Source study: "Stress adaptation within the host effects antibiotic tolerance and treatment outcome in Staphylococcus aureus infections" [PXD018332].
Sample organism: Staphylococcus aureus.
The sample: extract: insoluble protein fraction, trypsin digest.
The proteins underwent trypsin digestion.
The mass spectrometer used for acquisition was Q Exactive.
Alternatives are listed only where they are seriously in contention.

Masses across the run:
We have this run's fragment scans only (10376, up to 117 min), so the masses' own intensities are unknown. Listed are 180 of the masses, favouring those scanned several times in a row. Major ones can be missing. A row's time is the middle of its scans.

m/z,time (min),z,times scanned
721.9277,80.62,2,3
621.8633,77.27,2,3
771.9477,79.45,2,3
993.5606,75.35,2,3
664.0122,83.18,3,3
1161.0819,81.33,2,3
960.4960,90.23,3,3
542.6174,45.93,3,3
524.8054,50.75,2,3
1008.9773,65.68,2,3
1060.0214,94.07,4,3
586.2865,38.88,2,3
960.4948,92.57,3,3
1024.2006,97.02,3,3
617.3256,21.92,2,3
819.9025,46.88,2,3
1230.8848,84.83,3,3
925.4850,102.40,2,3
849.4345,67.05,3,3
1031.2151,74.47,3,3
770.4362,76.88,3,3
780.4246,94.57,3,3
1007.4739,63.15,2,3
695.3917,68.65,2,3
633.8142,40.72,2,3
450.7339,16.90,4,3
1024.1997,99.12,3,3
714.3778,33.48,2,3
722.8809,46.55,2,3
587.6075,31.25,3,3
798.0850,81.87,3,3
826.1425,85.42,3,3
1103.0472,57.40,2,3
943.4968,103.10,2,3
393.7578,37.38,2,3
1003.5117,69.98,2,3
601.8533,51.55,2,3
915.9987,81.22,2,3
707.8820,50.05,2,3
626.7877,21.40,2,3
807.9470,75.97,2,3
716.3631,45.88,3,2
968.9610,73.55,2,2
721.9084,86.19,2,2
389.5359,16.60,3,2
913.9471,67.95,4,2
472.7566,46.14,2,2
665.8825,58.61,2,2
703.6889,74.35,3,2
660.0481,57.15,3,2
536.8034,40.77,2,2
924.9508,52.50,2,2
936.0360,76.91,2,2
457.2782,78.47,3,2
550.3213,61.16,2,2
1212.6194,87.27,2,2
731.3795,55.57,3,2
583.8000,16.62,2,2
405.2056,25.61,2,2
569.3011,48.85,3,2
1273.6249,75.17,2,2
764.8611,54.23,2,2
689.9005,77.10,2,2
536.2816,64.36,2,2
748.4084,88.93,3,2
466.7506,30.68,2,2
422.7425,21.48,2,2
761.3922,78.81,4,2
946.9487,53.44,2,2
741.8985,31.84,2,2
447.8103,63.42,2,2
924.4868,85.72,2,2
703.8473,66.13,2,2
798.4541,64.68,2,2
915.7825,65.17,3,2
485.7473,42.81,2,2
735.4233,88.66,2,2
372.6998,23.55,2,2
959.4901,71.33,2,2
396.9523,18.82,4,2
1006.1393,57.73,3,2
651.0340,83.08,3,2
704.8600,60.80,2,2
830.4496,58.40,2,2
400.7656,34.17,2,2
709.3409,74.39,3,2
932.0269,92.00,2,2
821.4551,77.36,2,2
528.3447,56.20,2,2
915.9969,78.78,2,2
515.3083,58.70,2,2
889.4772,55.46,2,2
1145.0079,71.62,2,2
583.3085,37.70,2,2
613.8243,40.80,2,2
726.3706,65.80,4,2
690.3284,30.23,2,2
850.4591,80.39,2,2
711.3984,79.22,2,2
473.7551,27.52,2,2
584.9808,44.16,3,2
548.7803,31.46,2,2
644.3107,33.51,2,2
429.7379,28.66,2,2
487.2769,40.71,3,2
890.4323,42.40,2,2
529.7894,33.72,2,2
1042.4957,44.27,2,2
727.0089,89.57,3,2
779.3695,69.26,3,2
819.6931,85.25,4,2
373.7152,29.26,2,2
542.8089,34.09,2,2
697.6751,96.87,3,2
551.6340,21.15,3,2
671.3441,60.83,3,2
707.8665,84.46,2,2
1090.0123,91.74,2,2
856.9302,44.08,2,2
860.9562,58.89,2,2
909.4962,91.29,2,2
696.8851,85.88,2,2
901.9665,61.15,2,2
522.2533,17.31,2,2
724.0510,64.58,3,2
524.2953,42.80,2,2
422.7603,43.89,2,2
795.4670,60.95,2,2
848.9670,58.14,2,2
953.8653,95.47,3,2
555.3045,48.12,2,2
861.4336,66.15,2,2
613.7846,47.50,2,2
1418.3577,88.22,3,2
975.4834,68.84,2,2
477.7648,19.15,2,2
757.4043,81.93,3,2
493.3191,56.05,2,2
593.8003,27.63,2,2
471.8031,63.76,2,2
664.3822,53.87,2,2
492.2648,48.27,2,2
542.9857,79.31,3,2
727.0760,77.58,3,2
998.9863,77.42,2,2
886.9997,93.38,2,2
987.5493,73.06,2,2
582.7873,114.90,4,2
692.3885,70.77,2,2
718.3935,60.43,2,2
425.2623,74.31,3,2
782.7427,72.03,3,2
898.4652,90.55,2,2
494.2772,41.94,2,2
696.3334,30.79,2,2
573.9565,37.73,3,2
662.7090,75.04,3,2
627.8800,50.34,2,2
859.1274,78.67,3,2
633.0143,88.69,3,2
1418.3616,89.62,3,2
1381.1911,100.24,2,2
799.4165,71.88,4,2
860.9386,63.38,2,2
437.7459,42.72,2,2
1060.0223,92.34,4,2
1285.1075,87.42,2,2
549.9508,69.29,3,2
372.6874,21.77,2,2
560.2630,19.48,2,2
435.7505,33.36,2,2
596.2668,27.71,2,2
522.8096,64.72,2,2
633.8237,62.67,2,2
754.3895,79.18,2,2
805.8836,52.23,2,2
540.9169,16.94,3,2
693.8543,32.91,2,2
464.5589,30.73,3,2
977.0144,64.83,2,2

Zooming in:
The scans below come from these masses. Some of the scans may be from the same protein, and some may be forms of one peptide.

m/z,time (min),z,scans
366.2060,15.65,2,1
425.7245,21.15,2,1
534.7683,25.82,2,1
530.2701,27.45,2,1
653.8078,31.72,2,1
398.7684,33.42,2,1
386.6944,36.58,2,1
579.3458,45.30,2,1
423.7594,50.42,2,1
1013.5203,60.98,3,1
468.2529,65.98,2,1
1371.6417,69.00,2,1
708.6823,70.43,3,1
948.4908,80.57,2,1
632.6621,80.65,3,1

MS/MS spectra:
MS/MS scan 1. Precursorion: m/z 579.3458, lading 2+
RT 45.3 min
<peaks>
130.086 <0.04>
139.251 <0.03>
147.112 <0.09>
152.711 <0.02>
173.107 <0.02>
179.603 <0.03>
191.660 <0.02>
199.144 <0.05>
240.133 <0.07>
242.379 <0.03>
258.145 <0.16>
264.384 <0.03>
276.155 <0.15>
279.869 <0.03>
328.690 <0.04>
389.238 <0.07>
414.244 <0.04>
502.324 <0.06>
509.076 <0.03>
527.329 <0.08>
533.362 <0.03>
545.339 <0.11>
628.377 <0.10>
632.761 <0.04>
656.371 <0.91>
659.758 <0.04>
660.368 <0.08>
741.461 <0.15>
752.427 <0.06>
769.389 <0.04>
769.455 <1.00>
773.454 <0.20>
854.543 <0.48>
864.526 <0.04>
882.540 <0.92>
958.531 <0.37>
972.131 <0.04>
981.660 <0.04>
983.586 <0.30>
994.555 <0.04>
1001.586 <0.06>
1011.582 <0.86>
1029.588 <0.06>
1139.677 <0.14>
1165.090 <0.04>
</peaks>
Fragment matches: 147.112: y1, 276.155: y2, 389.238: y3, 502.324: y4, 1001.586: y9, 414.244: b4, 527.329: b5, 656.371: b6, 328.690: b6^2, 769.455: b7, 882.540: b8, 1011.582: b9, 130.086: y1-17, 258.145: y2-18, 752.427: b7-17, 864.526: b8-18, 994.555: b9-17, 628.377: a6, 741.461: a7, 854.543: a8, 983.586: a9
Interpretation: RTVGLELLEK
Probability correct: 0.99
From: Aminomethyltransferase (gcvT, P64224)

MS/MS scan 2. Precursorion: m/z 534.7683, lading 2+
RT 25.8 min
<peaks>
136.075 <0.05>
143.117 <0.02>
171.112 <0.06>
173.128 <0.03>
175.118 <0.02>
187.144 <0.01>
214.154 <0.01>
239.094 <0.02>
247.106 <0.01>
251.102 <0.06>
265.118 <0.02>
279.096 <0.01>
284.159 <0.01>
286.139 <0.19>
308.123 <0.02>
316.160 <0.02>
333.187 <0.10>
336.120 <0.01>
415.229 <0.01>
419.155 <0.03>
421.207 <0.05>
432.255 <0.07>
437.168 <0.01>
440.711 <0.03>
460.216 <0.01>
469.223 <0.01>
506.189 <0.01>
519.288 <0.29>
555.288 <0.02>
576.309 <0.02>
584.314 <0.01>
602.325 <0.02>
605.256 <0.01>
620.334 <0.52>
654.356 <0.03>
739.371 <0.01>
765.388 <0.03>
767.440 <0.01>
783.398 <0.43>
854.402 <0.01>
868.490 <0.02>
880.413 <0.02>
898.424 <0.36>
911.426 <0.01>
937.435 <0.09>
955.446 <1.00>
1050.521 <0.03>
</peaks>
Fragment matches: 175.118: y1, 333.187: y3, 432.255: y4, 519.288: y5, 620.334: y6, 783.398: y7, 898.424: y8, 955.446: y9, 171.112: b2, 286.139: b3, 316.160: y3-17, 415.229: y4-17, 602.325: y6-18, 765.388: y7-18, 880.413: y8-18, 440.711: y8-18^2, 937.435: y9-18, 469.223: y9-18^2, 143.117: a2, 247.106: int YT-18, 251.102: int DY-28, 265.118: int YT, 279.096: int DY, 336.120: int GDY, 437.168: int GDYT, 136.075: imm Y
Interpretation: IGDYTSVGTR
Probability correct: 0.99
From: Iron citrate ABC transporter substrate-binding protein (D7S40_09445, A0A641A761)

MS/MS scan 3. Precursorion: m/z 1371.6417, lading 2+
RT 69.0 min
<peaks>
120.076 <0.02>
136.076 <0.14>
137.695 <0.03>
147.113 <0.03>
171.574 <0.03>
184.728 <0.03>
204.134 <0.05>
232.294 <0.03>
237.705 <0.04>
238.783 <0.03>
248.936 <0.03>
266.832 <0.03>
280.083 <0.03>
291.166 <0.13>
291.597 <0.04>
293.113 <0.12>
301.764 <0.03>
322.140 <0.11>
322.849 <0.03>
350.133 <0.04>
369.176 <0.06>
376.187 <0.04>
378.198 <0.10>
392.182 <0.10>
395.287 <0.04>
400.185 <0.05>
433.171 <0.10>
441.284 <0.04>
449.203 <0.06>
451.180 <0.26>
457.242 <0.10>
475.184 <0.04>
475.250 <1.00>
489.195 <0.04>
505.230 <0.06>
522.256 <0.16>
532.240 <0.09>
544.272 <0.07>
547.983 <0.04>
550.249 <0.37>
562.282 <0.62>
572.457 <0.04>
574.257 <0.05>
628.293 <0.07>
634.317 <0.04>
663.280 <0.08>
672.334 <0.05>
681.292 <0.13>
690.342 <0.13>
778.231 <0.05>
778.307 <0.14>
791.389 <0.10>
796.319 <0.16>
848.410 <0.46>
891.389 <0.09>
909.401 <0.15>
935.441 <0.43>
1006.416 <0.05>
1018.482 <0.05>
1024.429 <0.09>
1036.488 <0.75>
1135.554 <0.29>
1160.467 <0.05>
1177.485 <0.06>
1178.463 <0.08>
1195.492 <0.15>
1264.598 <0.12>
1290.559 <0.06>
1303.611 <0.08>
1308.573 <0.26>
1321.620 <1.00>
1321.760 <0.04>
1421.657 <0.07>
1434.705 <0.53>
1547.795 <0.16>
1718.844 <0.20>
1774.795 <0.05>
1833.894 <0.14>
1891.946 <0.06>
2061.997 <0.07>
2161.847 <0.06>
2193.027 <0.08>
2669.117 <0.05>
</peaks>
Fragment matches: 147.113: y1, 204.134: y2, 291.166: y3, 378.198: y4, 475.250: y5, 562.282: y6, 690.342: y7, 791.389: y8, 848.410: y9, 935.441: y10, 1036.488: y11, 1135.554: y12, 1264.598: y13, 1321.620: y14, 1434.705: y15, 1547.795: y16, 1718.844: y18, 1833.894: y19, 2061.997: y21, 2193.027: y22, 322.140: b3, 451.180: b4, 550.249: b5, 681.292: b6, 796.319: b7, 909.401: b8, 1024.429: b9, 1195.492: b11, 1308.573: b12, 1421.657: b13, 457.242: y5-18, 544.272: y6-18, 672.334: y7-18, 1018.482: y11-18, 1303.611: y14-18, 433.171: b4-18, 532.240: b5-18, 663.280: b6-18, 778.307: b7-18, 891.389: b8-18, 1006.416: b9-18, 1177.485: b11-18, 1178.463: b11-17, 1290.559: b12-18, 522.256: a5, 293.113: int YE, 350.133: int GYE, 392.182: int YEV, 400.185: int LDGN, 449.203: int GYEV, 475.184: int EVMD, 136.076: imm Y
Interpretation: TGYEVMDLDGNIIGEVTSGTQSPSSGK
Probability correct: 0.99
From: Aminomethyltransferase (gcvT, P64224)

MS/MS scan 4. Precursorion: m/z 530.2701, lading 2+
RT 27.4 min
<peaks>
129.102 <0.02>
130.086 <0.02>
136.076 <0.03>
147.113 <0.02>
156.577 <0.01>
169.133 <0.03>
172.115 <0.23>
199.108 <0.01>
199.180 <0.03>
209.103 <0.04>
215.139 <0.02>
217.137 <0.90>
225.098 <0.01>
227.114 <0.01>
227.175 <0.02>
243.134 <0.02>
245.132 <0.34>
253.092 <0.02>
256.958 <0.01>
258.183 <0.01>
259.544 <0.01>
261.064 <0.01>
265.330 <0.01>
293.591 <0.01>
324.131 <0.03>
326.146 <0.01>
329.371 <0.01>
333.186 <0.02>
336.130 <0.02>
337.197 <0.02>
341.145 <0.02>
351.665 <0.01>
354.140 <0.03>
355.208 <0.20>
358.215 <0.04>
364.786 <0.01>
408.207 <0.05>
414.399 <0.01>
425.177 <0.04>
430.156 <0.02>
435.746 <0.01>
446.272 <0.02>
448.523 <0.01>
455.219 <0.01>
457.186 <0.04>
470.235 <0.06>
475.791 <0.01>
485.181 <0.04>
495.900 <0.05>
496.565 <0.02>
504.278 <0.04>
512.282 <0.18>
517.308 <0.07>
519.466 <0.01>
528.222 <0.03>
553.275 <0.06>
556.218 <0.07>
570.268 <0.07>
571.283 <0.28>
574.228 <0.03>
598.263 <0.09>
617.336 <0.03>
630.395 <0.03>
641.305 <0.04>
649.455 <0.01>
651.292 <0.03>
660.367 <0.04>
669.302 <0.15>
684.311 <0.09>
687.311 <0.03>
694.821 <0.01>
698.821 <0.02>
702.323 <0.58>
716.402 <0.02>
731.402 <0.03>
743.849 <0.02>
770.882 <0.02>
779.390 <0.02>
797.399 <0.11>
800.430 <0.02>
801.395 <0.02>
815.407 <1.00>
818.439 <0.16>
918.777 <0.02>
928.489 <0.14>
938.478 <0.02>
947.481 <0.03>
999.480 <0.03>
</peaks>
Fragment matches: 147.113: y1, 355.208: y3, 470.235: y4, 571.283: y5, 702.323: y6, 351.665: y6^2, 815.407: y7, 408.207: y7^2, 928.489: y8, 245.132: b2, 358.215: b3, 129.102: y1-18, 130.086: y1-17, 337.197: y3-18, 553.275: y5-18, 684.311: y6-18, 797.399: y7-18, 217.137: a2, 199.180: int II-28, 209.103: int HA, 225.098: int DH-28, 227.175: int II, 253.092: int DH, 324.131: int DHA, 336.130: int TDH-18, 354.140: int TDH, 425.177: int TDHA, 485.181: int MTDH
Interpretation: MIIMTDHAK
Probability correct: 0.99
From: Iron citrate ABC transporter substrate-binding protein (D7S40_09445, A0A641A761)

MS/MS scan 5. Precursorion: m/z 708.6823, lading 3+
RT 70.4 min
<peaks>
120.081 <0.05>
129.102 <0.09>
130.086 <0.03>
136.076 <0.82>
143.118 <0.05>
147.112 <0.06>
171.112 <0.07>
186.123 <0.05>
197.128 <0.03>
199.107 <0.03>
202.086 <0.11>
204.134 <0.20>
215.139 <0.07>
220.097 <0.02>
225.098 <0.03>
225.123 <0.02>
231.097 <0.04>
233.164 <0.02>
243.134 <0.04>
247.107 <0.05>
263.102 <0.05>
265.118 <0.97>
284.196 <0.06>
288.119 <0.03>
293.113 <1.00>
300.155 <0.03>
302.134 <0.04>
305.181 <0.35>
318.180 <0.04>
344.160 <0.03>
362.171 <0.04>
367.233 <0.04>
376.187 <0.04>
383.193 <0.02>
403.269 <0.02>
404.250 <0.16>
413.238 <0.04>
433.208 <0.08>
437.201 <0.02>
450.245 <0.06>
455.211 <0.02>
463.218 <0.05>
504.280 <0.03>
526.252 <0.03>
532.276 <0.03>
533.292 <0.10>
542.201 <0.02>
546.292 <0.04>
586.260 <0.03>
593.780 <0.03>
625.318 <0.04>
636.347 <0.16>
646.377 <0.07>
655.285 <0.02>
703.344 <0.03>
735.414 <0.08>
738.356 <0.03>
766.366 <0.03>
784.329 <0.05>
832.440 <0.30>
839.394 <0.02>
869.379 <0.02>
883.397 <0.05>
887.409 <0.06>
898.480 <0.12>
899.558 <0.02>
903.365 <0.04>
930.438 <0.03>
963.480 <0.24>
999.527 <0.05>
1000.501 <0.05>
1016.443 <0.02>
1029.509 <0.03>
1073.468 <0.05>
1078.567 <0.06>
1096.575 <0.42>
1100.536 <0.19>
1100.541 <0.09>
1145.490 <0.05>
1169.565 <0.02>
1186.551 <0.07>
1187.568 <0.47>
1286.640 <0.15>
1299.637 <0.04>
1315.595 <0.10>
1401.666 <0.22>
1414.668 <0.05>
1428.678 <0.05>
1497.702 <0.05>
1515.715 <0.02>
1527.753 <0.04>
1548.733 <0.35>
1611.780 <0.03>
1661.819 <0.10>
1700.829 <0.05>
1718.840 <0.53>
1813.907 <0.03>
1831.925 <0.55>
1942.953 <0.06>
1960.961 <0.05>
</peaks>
Fragment matches: 147.112: y1, 204.134: y2, 305.181: y3, 404.250: y4, 533.292: y5, 646.377: y6, 832.440: y8, 963.480: y9, 1100.541: y10, 1187.568: y11, 1286.640: y12, 1401.666: y13, 1548.733: y14, 1661.819: y15, 1718.840: y16, 1831.925: y17, 1960.961: y18, 293.113: b2, 463.218: b4, 129.102: y1-18, 130.086: y1-17, 186.123: y2-18, 1169.565: y11-18, 1700.829: y16-18, 1813.907: y17-18, 1942.953: y18-18, 265.118: a2, 143.118: int IG-28, 171.112: int IG, 215.139: int EI-28, 225.098: int SH, 225.123: int EI-18, 243.134: int EI, 263.102: int FD, 284.196: int IGL, 300.155: int EIG, 302.134: int DVS, 318.180: int GLF, 362.171: int FDV, 376.187: int LFD, 413.238: int EIGL, 433.208: int GLFD, 120.081: imm F, 136.076: imm Y
Interpretation: YEIGLFDVSHMGEIEVTGK
Probability correct: 0.99
From: Aminomethyltransferase (gcvT, P64224)

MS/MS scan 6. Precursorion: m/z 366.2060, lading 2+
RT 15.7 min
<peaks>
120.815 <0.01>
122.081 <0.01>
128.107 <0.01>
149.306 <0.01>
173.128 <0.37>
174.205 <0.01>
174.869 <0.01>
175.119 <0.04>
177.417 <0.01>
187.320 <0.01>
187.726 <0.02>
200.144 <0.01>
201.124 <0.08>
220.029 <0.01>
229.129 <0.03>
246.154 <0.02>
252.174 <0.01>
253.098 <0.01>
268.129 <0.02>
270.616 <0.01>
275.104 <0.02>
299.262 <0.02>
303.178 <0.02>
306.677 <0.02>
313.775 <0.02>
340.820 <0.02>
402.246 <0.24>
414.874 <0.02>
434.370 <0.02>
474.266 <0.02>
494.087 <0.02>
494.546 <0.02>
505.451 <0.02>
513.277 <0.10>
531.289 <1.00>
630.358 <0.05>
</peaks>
Fragment matches: 175.119: y1, 246.154: y2, 402.246: y4, 531.289: y5, 630.358: y6, 201.124: b2, 229.129: y2-17, 513.277: y5-18, 306.677: y6-18^2, 173.128: a2
Interpretation: TVEGVAR
Probability correct: 0.99
From: ATP synthase subunit c (atpE, Q99SF0)

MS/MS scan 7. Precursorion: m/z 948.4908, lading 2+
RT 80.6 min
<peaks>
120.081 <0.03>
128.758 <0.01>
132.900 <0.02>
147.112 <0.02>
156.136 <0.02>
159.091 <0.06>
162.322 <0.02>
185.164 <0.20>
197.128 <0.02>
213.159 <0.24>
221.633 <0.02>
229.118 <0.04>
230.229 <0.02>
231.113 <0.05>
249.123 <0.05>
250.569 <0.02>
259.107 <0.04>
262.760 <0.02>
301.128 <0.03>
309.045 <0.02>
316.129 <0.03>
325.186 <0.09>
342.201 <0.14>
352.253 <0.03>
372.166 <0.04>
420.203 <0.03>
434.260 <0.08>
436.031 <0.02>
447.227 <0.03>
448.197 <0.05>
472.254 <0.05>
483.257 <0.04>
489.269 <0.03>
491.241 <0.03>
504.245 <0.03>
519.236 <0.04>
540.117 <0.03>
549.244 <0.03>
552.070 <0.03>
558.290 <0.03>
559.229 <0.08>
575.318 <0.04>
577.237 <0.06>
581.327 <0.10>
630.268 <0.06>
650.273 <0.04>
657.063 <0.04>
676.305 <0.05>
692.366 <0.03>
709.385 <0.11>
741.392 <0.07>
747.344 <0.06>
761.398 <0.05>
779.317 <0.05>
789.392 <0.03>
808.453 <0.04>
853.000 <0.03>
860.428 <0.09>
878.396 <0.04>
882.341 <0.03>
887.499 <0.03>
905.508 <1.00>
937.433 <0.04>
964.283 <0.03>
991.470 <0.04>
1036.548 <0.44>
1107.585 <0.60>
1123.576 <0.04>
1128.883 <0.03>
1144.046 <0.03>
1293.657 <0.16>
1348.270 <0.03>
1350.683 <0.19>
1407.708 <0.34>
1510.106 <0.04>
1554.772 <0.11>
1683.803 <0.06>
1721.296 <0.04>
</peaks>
Fragment matches: 147.112: y1, 434.260: y4, 581.327: y5, 709.385: y6, 808.453: y7, 905.508: y8, 1036.548: y9, 1107.585: y10, 1293.657: y11, 1350.683: y12, 1407.708: y13, 1554.772: y14, 1683.803: y15, 213.159: b2, 342.201: b3, 489.269: b4, 789.392: b7, 860.428: b8, 991.470: b9, 692.366: y6-17, 887.499: y8-18, 185.164: a2, 761.398: a7, 197.128: int PV, 229.118: int VE, 301.128: int GGW, 325.186: int PVQ, 372.166: int GGWA, 448.197: int FGGW, 472.254: int PVQF, 120.081: imm F, 159.091: imm W
Interpretation: IVEFGGWAMPVQFSSIK
Probability correct: 0.99
From: Aminomethyltransferase (gcvT, P64224)

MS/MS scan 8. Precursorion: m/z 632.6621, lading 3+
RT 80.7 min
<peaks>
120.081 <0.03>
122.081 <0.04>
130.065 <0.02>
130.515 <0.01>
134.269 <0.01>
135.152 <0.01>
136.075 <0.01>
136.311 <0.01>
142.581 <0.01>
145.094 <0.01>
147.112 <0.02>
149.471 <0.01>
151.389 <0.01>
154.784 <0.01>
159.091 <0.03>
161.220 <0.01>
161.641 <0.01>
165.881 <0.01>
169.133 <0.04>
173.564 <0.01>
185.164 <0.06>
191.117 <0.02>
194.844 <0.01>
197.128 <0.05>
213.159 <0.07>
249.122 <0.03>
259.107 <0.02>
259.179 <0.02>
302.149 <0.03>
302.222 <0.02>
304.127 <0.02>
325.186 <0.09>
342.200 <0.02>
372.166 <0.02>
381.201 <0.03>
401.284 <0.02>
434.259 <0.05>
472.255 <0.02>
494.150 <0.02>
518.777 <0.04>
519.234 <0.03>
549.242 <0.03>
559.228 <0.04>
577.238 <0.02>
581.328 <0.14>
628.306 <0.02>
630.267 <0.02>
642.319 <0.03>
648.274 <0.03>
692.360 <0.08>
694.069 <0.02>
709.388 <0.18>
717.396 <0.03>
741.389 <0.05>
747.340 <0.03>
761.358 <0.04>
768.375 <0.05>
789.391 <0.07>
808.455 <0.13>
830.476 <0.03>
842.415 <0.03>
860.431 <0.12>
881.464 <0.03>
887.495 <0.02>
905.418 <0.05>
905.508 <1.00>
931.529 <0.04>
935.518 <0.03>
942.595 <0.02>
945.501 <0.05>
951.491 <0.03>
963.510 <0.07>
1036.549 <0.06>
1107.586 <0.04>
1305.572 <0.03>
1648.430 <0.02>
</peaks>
Same neutral mass as scan 7, in a different charge state and at about the same time. Recurring here: that scan's y1, y4, y5, y6, y7, y8, y9 and y10.
Fragment matches: 147.112: y1, 434.259: y4, 581.328: y5, 709.388: y6, 808.455: y7, 905.508: y8, 1036.549: y9, 518.777: y9^2, 1107.586: y10, 842.415: y15^2, 213.159: b2, 342.200: b3, 789.391: b7, 860.431: b8, 692.360: y6-17, 887.495: y8-18, 185.164: a2, 169.133: int PV-28, 197.128: int PV, 325.186: int PVQ, 372.166: int GGWA, 472.255: int PVQF, 120.081: imm F, 159.091: imm W
Interpretation: IVEFGGWAMPVQFSSIK
Probability correct: 0.99
From: Aminomethyltransferase (gcvT, P64224)

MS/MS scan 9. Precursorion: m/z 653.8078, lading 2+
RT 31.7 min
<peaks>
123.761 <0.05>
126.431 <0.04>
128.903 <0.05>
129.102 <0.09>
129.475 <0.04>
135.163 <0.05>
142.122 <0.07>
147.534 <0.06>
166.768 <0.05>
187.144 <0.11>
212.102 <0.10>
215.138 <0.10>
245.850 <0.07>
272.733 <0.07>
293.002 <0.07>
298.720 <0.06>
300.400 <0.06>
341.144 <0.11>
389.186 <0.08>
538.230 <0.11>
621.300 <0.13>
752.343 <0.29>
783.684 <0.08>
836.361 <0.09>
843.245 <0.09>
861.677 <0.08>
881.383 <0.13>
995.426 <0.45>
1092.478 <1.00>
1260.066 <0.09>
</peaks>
Fragment matches: 621.300: y5, 752.343: y6, 881.383: y7, 995.426: y8, 1092.478: y9, 215.138: b2, 129.102: y1-18, 389.186: y3-17, 538.230: y9-17^2, 187.144: a2, 212.102: int PN, 341.144: int PNE
Interpretation: LTPNEMTNQMK
Probability correct: 0.99
From: 2-succinylbenzoate--CoA ligase (menE, Q53634)

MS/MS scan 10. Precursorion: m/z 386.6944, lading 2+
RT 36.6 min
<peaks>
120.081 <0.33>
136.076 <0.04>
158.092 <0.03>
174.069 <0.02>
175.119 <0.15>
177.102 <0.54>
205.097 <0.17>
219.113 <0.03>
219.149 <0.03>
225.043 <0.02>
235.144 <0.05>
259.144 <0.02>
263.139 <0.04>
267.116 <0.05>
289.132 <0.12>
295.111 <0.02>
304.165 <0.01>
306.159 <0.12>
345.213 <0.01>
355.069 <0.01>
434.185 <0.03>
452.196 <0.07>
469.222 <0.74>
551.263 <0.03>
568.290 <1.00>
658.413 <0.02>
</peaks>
Fragment matches: nothing assigned
Interpretation: none found

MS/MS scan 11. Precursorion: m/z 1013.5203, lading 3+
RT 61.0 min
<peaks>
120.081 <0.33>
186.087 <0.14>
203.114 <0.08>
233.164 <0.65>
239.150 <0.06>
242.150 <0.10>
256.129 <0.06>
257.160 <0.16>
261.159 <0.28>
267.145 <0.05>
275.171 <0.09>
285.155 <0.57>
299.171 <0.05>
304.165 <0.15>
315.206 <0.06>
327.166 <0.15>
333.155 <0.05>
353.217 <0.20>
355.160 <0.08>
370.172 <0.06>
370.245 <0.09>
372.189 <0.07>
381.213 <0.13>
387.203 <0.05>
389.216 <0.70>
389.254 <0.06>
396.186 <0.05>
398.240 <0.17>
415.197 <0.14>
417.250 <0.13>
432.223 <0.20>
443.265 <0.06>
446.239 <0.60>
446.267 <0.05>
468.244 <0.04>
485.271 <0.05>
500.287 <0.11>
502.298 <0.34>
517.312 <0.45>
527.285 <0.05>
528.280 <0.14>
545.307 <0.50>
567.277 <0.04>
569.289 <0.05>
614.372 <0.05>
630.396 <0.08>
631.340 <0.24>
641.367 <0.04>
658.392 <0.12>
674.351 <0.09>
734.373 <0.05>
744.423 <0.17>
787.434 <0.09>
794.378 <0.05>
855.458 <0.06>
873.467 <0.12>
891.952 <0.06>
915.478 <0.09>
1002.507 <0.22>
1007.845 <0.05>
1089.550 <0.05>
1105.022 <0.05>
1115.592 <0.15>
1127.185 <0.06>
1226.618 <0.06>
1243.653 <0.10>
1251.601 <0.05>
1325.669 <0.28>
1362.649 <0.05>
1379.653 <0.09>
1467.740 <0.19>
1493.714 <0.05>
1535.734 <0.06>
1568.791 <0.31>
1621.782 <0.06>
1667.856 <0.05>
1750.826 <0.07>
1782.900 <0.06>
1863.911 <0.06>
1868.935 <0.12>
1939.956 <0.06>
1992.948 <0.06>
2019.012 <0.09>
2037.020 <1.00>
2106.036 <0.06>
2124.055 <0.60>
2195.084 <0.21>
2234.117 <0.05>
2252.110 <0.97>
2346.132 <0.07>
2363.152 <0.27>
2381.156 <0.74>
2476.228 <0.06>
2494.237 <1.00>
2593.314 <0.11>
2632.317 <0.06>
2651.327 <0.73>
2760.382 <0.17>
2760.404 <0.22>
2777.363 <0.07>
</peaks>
Fragment matches: 275.171: y2, 502.298: y4, 631.340: y5, 744.423: y6, 873.467: y7, 1115.592: y9, 1243.653: y10, 1467.740: y12, 734.373: y12^2, 1568.791: y13, 1667.856: y14, 1868.935: y16, 1939.956: y17, 2124.055: y19, 2195.084: y20, 2252.110: y21, 2381.156: y22, 2494.237: y23, 2593.314: y24, 261.159: b2, 389.216: b3, 446.239: b4, 545.307: b5, 658.392: b6, 787.434: b7, 2037.020: b20, 1325.669: b25^2, 257.160: y2-18, 485.271: y4-17, 855.458: y7-18, 1226.618: y10-17, 2106.036: y19-18, 2234.117: y21-18, 2363.152: y22-18, 2476.228: y23-18, 2760.382: y26-18, 372.189: b3-17, 528.280: b5-17, 641.367: b6-17, 2019.012: b20-18, 2632.317: b25-18, 233.164: a2, 517.312: a5, 630.396: a6, 1007.845: prec-17^3, 186.087: int QG, 242.150: int IQ, 256.129: int ASP, 285.155: int QGV, 299.171: int IQG, 327.166: int ASPA, 370.172: int PASN, 398.240: int IQGV, 120.081: imm F
Interpretation: FIQGVIEGASPASNVTSHQLEELELNQK
Probability correct: 0.99
From: Acylphosphatase (acyP, Q99U83)

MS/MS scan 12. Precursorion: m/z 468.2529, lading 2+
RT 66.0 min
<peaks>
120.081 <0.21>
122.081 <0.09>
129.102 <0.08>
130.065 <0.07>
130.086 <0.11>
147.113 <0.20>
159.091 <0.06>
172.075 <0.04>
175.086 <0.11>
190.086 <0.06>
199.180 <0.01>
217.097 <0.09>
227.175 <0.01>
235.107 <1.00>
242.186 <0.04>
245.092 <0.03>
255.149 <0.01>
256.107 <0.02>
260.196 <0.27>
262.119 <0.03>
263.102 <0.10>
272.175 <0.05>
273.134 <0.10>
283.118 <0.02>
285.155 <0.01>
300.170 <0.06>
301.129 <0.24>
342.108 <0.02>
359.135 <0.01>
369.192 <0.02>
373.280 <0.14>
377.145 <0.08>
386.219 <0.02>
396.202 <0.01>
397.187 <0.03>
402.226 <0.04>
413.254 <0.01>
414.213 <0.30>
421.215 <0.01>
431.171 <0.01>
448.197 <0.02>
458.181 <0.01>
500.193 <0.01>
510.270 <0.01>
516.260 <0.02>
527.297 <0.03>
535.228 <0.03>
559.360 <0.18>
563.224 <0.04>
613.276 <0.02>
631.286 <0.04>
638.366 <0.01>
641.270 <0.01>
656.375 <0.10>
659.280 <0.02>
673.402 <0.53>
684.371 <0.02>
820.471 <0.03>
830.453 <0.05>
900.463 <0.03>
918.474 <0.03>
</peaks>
Fragment matches: 147.113: y1, 260.196: y2, 373.280: y3, 559.360: y4, 673.402: y5, 820.471: y6, 263.102: b2, 377.145: b3, 563.224: b4, 129.102: y1-18, 130.086: y1-17, 242.186: y2-18, 656.375: y5-17, 402.226: y6-17^2, 245.092: b2-18, 359.135: b3-18, 659.280: b5-17, 235.107: a2, 535.228: a4, 199.180: int IL-28, 227.175: int IL, 262.119: int FN, 272.175: int WI-28, 273.134: int NW-28, 300.170: int WI, 301.129: int NW, 413.254: int WIL, 414.213: int NWI, 448.197: int FNW, 527.297: int NWIL, 120.081: imm F, 159.091: imm W
Interpretation: DFNWILK
Probability correct: 0.99
From: Aminomethyltransferase (gcvT, P64224)

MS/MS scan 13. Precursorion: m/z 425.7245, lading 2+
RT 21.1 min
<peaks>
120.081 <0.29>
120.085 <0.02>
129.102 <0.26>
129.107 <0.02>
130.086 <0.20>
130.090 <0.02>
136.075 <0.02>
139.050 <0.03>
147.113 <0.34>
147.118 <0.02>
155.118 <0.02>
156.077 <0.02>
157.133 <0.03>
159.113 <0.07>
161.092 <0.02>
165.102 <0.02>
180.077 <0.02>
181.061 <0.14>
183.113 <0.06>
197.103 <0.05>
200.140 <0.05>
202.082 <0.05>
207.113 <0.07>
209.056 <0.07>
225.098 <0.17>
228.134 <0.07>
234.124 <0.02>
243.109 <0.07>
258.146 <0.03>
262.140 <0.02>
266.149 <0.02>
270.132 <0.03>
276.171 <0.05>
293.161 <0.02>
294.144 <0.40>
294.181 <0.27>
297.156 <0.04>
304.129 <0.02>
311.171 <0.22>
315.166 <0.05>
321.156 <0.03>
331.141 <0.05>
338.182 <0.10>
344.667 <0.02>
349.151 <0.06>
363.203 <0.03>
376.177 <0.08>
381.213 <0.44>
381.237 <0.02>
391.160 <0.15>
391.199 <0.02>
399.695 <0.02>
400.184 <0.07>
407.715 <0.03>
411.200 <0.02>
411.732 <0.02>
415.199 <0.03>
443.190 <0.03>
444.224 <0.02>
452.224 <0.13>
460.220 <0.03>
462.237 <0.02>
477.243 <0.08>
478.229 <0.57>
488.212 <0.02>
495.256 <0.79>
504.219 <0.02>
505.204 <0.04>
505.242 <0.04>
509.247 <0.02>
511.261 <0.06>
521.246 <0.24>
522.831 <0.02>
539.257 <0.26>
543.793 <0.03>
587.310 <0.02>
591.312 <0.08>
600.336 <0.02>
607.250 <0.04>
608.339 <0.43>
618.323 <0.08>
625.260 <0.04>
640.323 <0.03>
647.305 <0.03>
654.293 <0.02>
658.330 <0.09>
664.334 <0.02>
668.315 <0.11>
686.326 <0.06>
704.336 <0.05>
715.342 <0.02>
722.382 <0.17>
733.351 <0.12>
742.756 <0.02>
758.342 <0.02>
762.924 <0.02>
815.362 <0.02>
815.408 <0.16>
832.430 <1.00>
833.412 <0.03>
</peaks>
Fragment matches: 147.113: y1, 294.181: y2, 381.213: y3, 495.256: y4, 608.339: y5, 722.382: y6, 243.109: b2, 704.336: b6, 129.102: y1-18, 130.086: y1-17, 276.171: y2-18, 363.203: y3-18, 477.243: y4-18, 478.229: y4-17, 591.312: y5-17, 225.098: b2-18, 338.182: b3-18, 452.224: b4-18, 539.257: b5-18, 686.326: b6-18, 200.140: int NI-28, 202.082: int NS, 228.134: int NI, 297.156: int INS-18, 315.166: int INS, 331.141: int NSF-18, 349.151: int NSF, 462.237: int INSF, 120.081: imm F
Interpretation: QNINSFK
Probability correct: 0.99
From: Iron citrate ABC transporter substrate-binding protein (D7S40_09445, A0A641A761)

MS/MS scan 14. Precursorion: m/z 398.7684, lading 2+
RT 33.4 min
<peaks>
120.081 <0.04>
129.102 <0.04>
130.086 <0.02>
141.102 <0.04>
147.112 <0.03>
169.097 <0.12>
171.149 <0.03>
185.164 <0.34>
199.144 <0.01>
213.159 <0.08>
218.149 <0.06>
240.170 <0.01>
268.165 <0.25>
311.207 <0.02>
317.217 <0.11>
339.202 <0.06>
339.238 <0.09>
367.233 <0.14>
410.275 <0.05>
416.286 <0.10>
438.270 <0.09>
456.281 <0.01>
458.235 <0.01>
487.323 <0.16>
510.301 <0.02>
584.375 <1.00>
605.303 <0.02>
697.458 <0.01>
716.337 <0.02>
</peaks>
Fragment matches: 147.112: y1, 218.149: y2, 317.217: y3, 416.286: y4, 487.323: y5, 584.375: y6, 697.458: y7, 213.159: b2, 129.102: y1-18, 130.086: y1-17, 185.164: a2, 141.102: int PA-28, 169.097: int PA, 171.149: int VV-28, 199.144: int VV, 268.165: int PAV, 367.233: int PAVV, 438.270: int PAVVA
Interpretation: VLPAVVAK
Probability correct: 0.99
From: Iron citrate ABC transporter substrate-binding protein (D7S40_09445, A0A641A761)

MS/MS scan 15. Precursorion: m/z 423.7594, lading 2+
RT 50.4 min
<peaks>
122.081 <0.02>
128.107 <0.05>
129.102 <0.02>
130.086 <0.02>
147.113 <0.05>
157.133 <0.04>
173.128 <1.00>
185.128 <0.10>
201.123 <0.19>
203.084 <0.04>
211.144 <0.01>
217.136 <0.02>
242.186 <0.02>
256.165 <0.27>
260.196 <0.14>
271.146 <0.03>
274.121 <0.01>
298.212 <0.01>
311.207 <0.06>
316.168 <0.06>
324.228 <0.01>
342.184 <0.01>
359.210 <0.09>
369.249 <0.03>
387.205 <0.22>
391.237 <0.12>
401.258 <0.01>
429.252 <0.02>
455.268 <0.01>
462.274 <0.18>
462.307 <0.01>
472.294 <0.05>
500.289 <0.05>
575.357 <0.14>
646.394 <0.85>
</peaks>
Fragment matches: 147.113: y1, 260.196: y2, 391.237: y3, 462.274: y4, 575.357: y5, 646.394: y6, 201.123: b2, 129.102: y1-18, 130.086: y1-17, 242.186: y2-18, 173.128: a2, 157.133: int IA-28, 185.128: int IA, 203.084: int AM, 256.165: int ALA, 298.212: int IAL, 316.168: int LAM, 369.249: int IALA, 387.205: int ALAM, 429.252: int LAMI
Interpretation: SIALAMIK
Probability correct: 0.99
From: Aminomethyltransferase (gcvT, P64224)

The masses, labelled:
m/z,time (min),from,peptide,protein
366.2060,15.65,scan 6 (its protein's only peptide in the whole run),TVEGVAR,atpE (rests on one peptide)
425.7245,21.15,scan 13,QNINSFK,Iron citrate ABC transporter substrate-binding protein (A0A641A761)
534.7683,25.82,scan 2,IGDYTSVGTR,Iron citrate ABC transporter substrate-binding protein (A0A641A761)
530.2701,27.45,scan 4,MIIMTDHAK,Iron citrate ABC transporter substrate-binding protein (A0A641A761)
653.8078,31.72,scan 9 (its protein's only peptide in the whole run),LTPNEMTNQMK,menE (rests on one peptide)
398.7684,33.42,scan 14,VLPAVVAK,Iron citrate ABC transporter substrate-binding protein (A0A641A761)
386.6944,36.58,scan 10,unassigned,-
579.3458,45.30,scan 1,RTVGLELLEK,gcvT
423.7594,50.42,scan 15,SIALAMIK,gcvT
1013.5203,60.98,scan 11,FIQGVIEGASPASNVTSHQLEELELNQK,acyP
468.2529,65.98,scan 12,DFNWILK,gcvT
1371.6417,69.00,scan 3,TGYEVMDLDGNIIGEVTSGTQSPSSGK,gcvT
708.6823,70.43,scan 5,YEIGLFDVSHMGEIEVTGK,gcvT
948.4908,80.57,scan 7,IVEFGGWAMPVQFSSIK,gcvT
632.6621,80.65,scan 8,IVEFGGWAMPVQFSSIK,gcvT

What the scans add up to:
- Scans 1, 3, 5, 7, 8, 12 and 15: 6 peptides of Aminomethyltransferase (gcvT, P64224). These scans cover residues 21-37, 45-63, 123-129, 284-293 and 298-332 of its 363 residues.
- Scans 2, 4, 13 and 14: 4 peptides of Iron citrate ABC transporter substrate-binding protein (D7S40_09445, A0A641A761). These scans cover residues 95-104, 152-158, 196-203 and 260-268 of its 327 residues.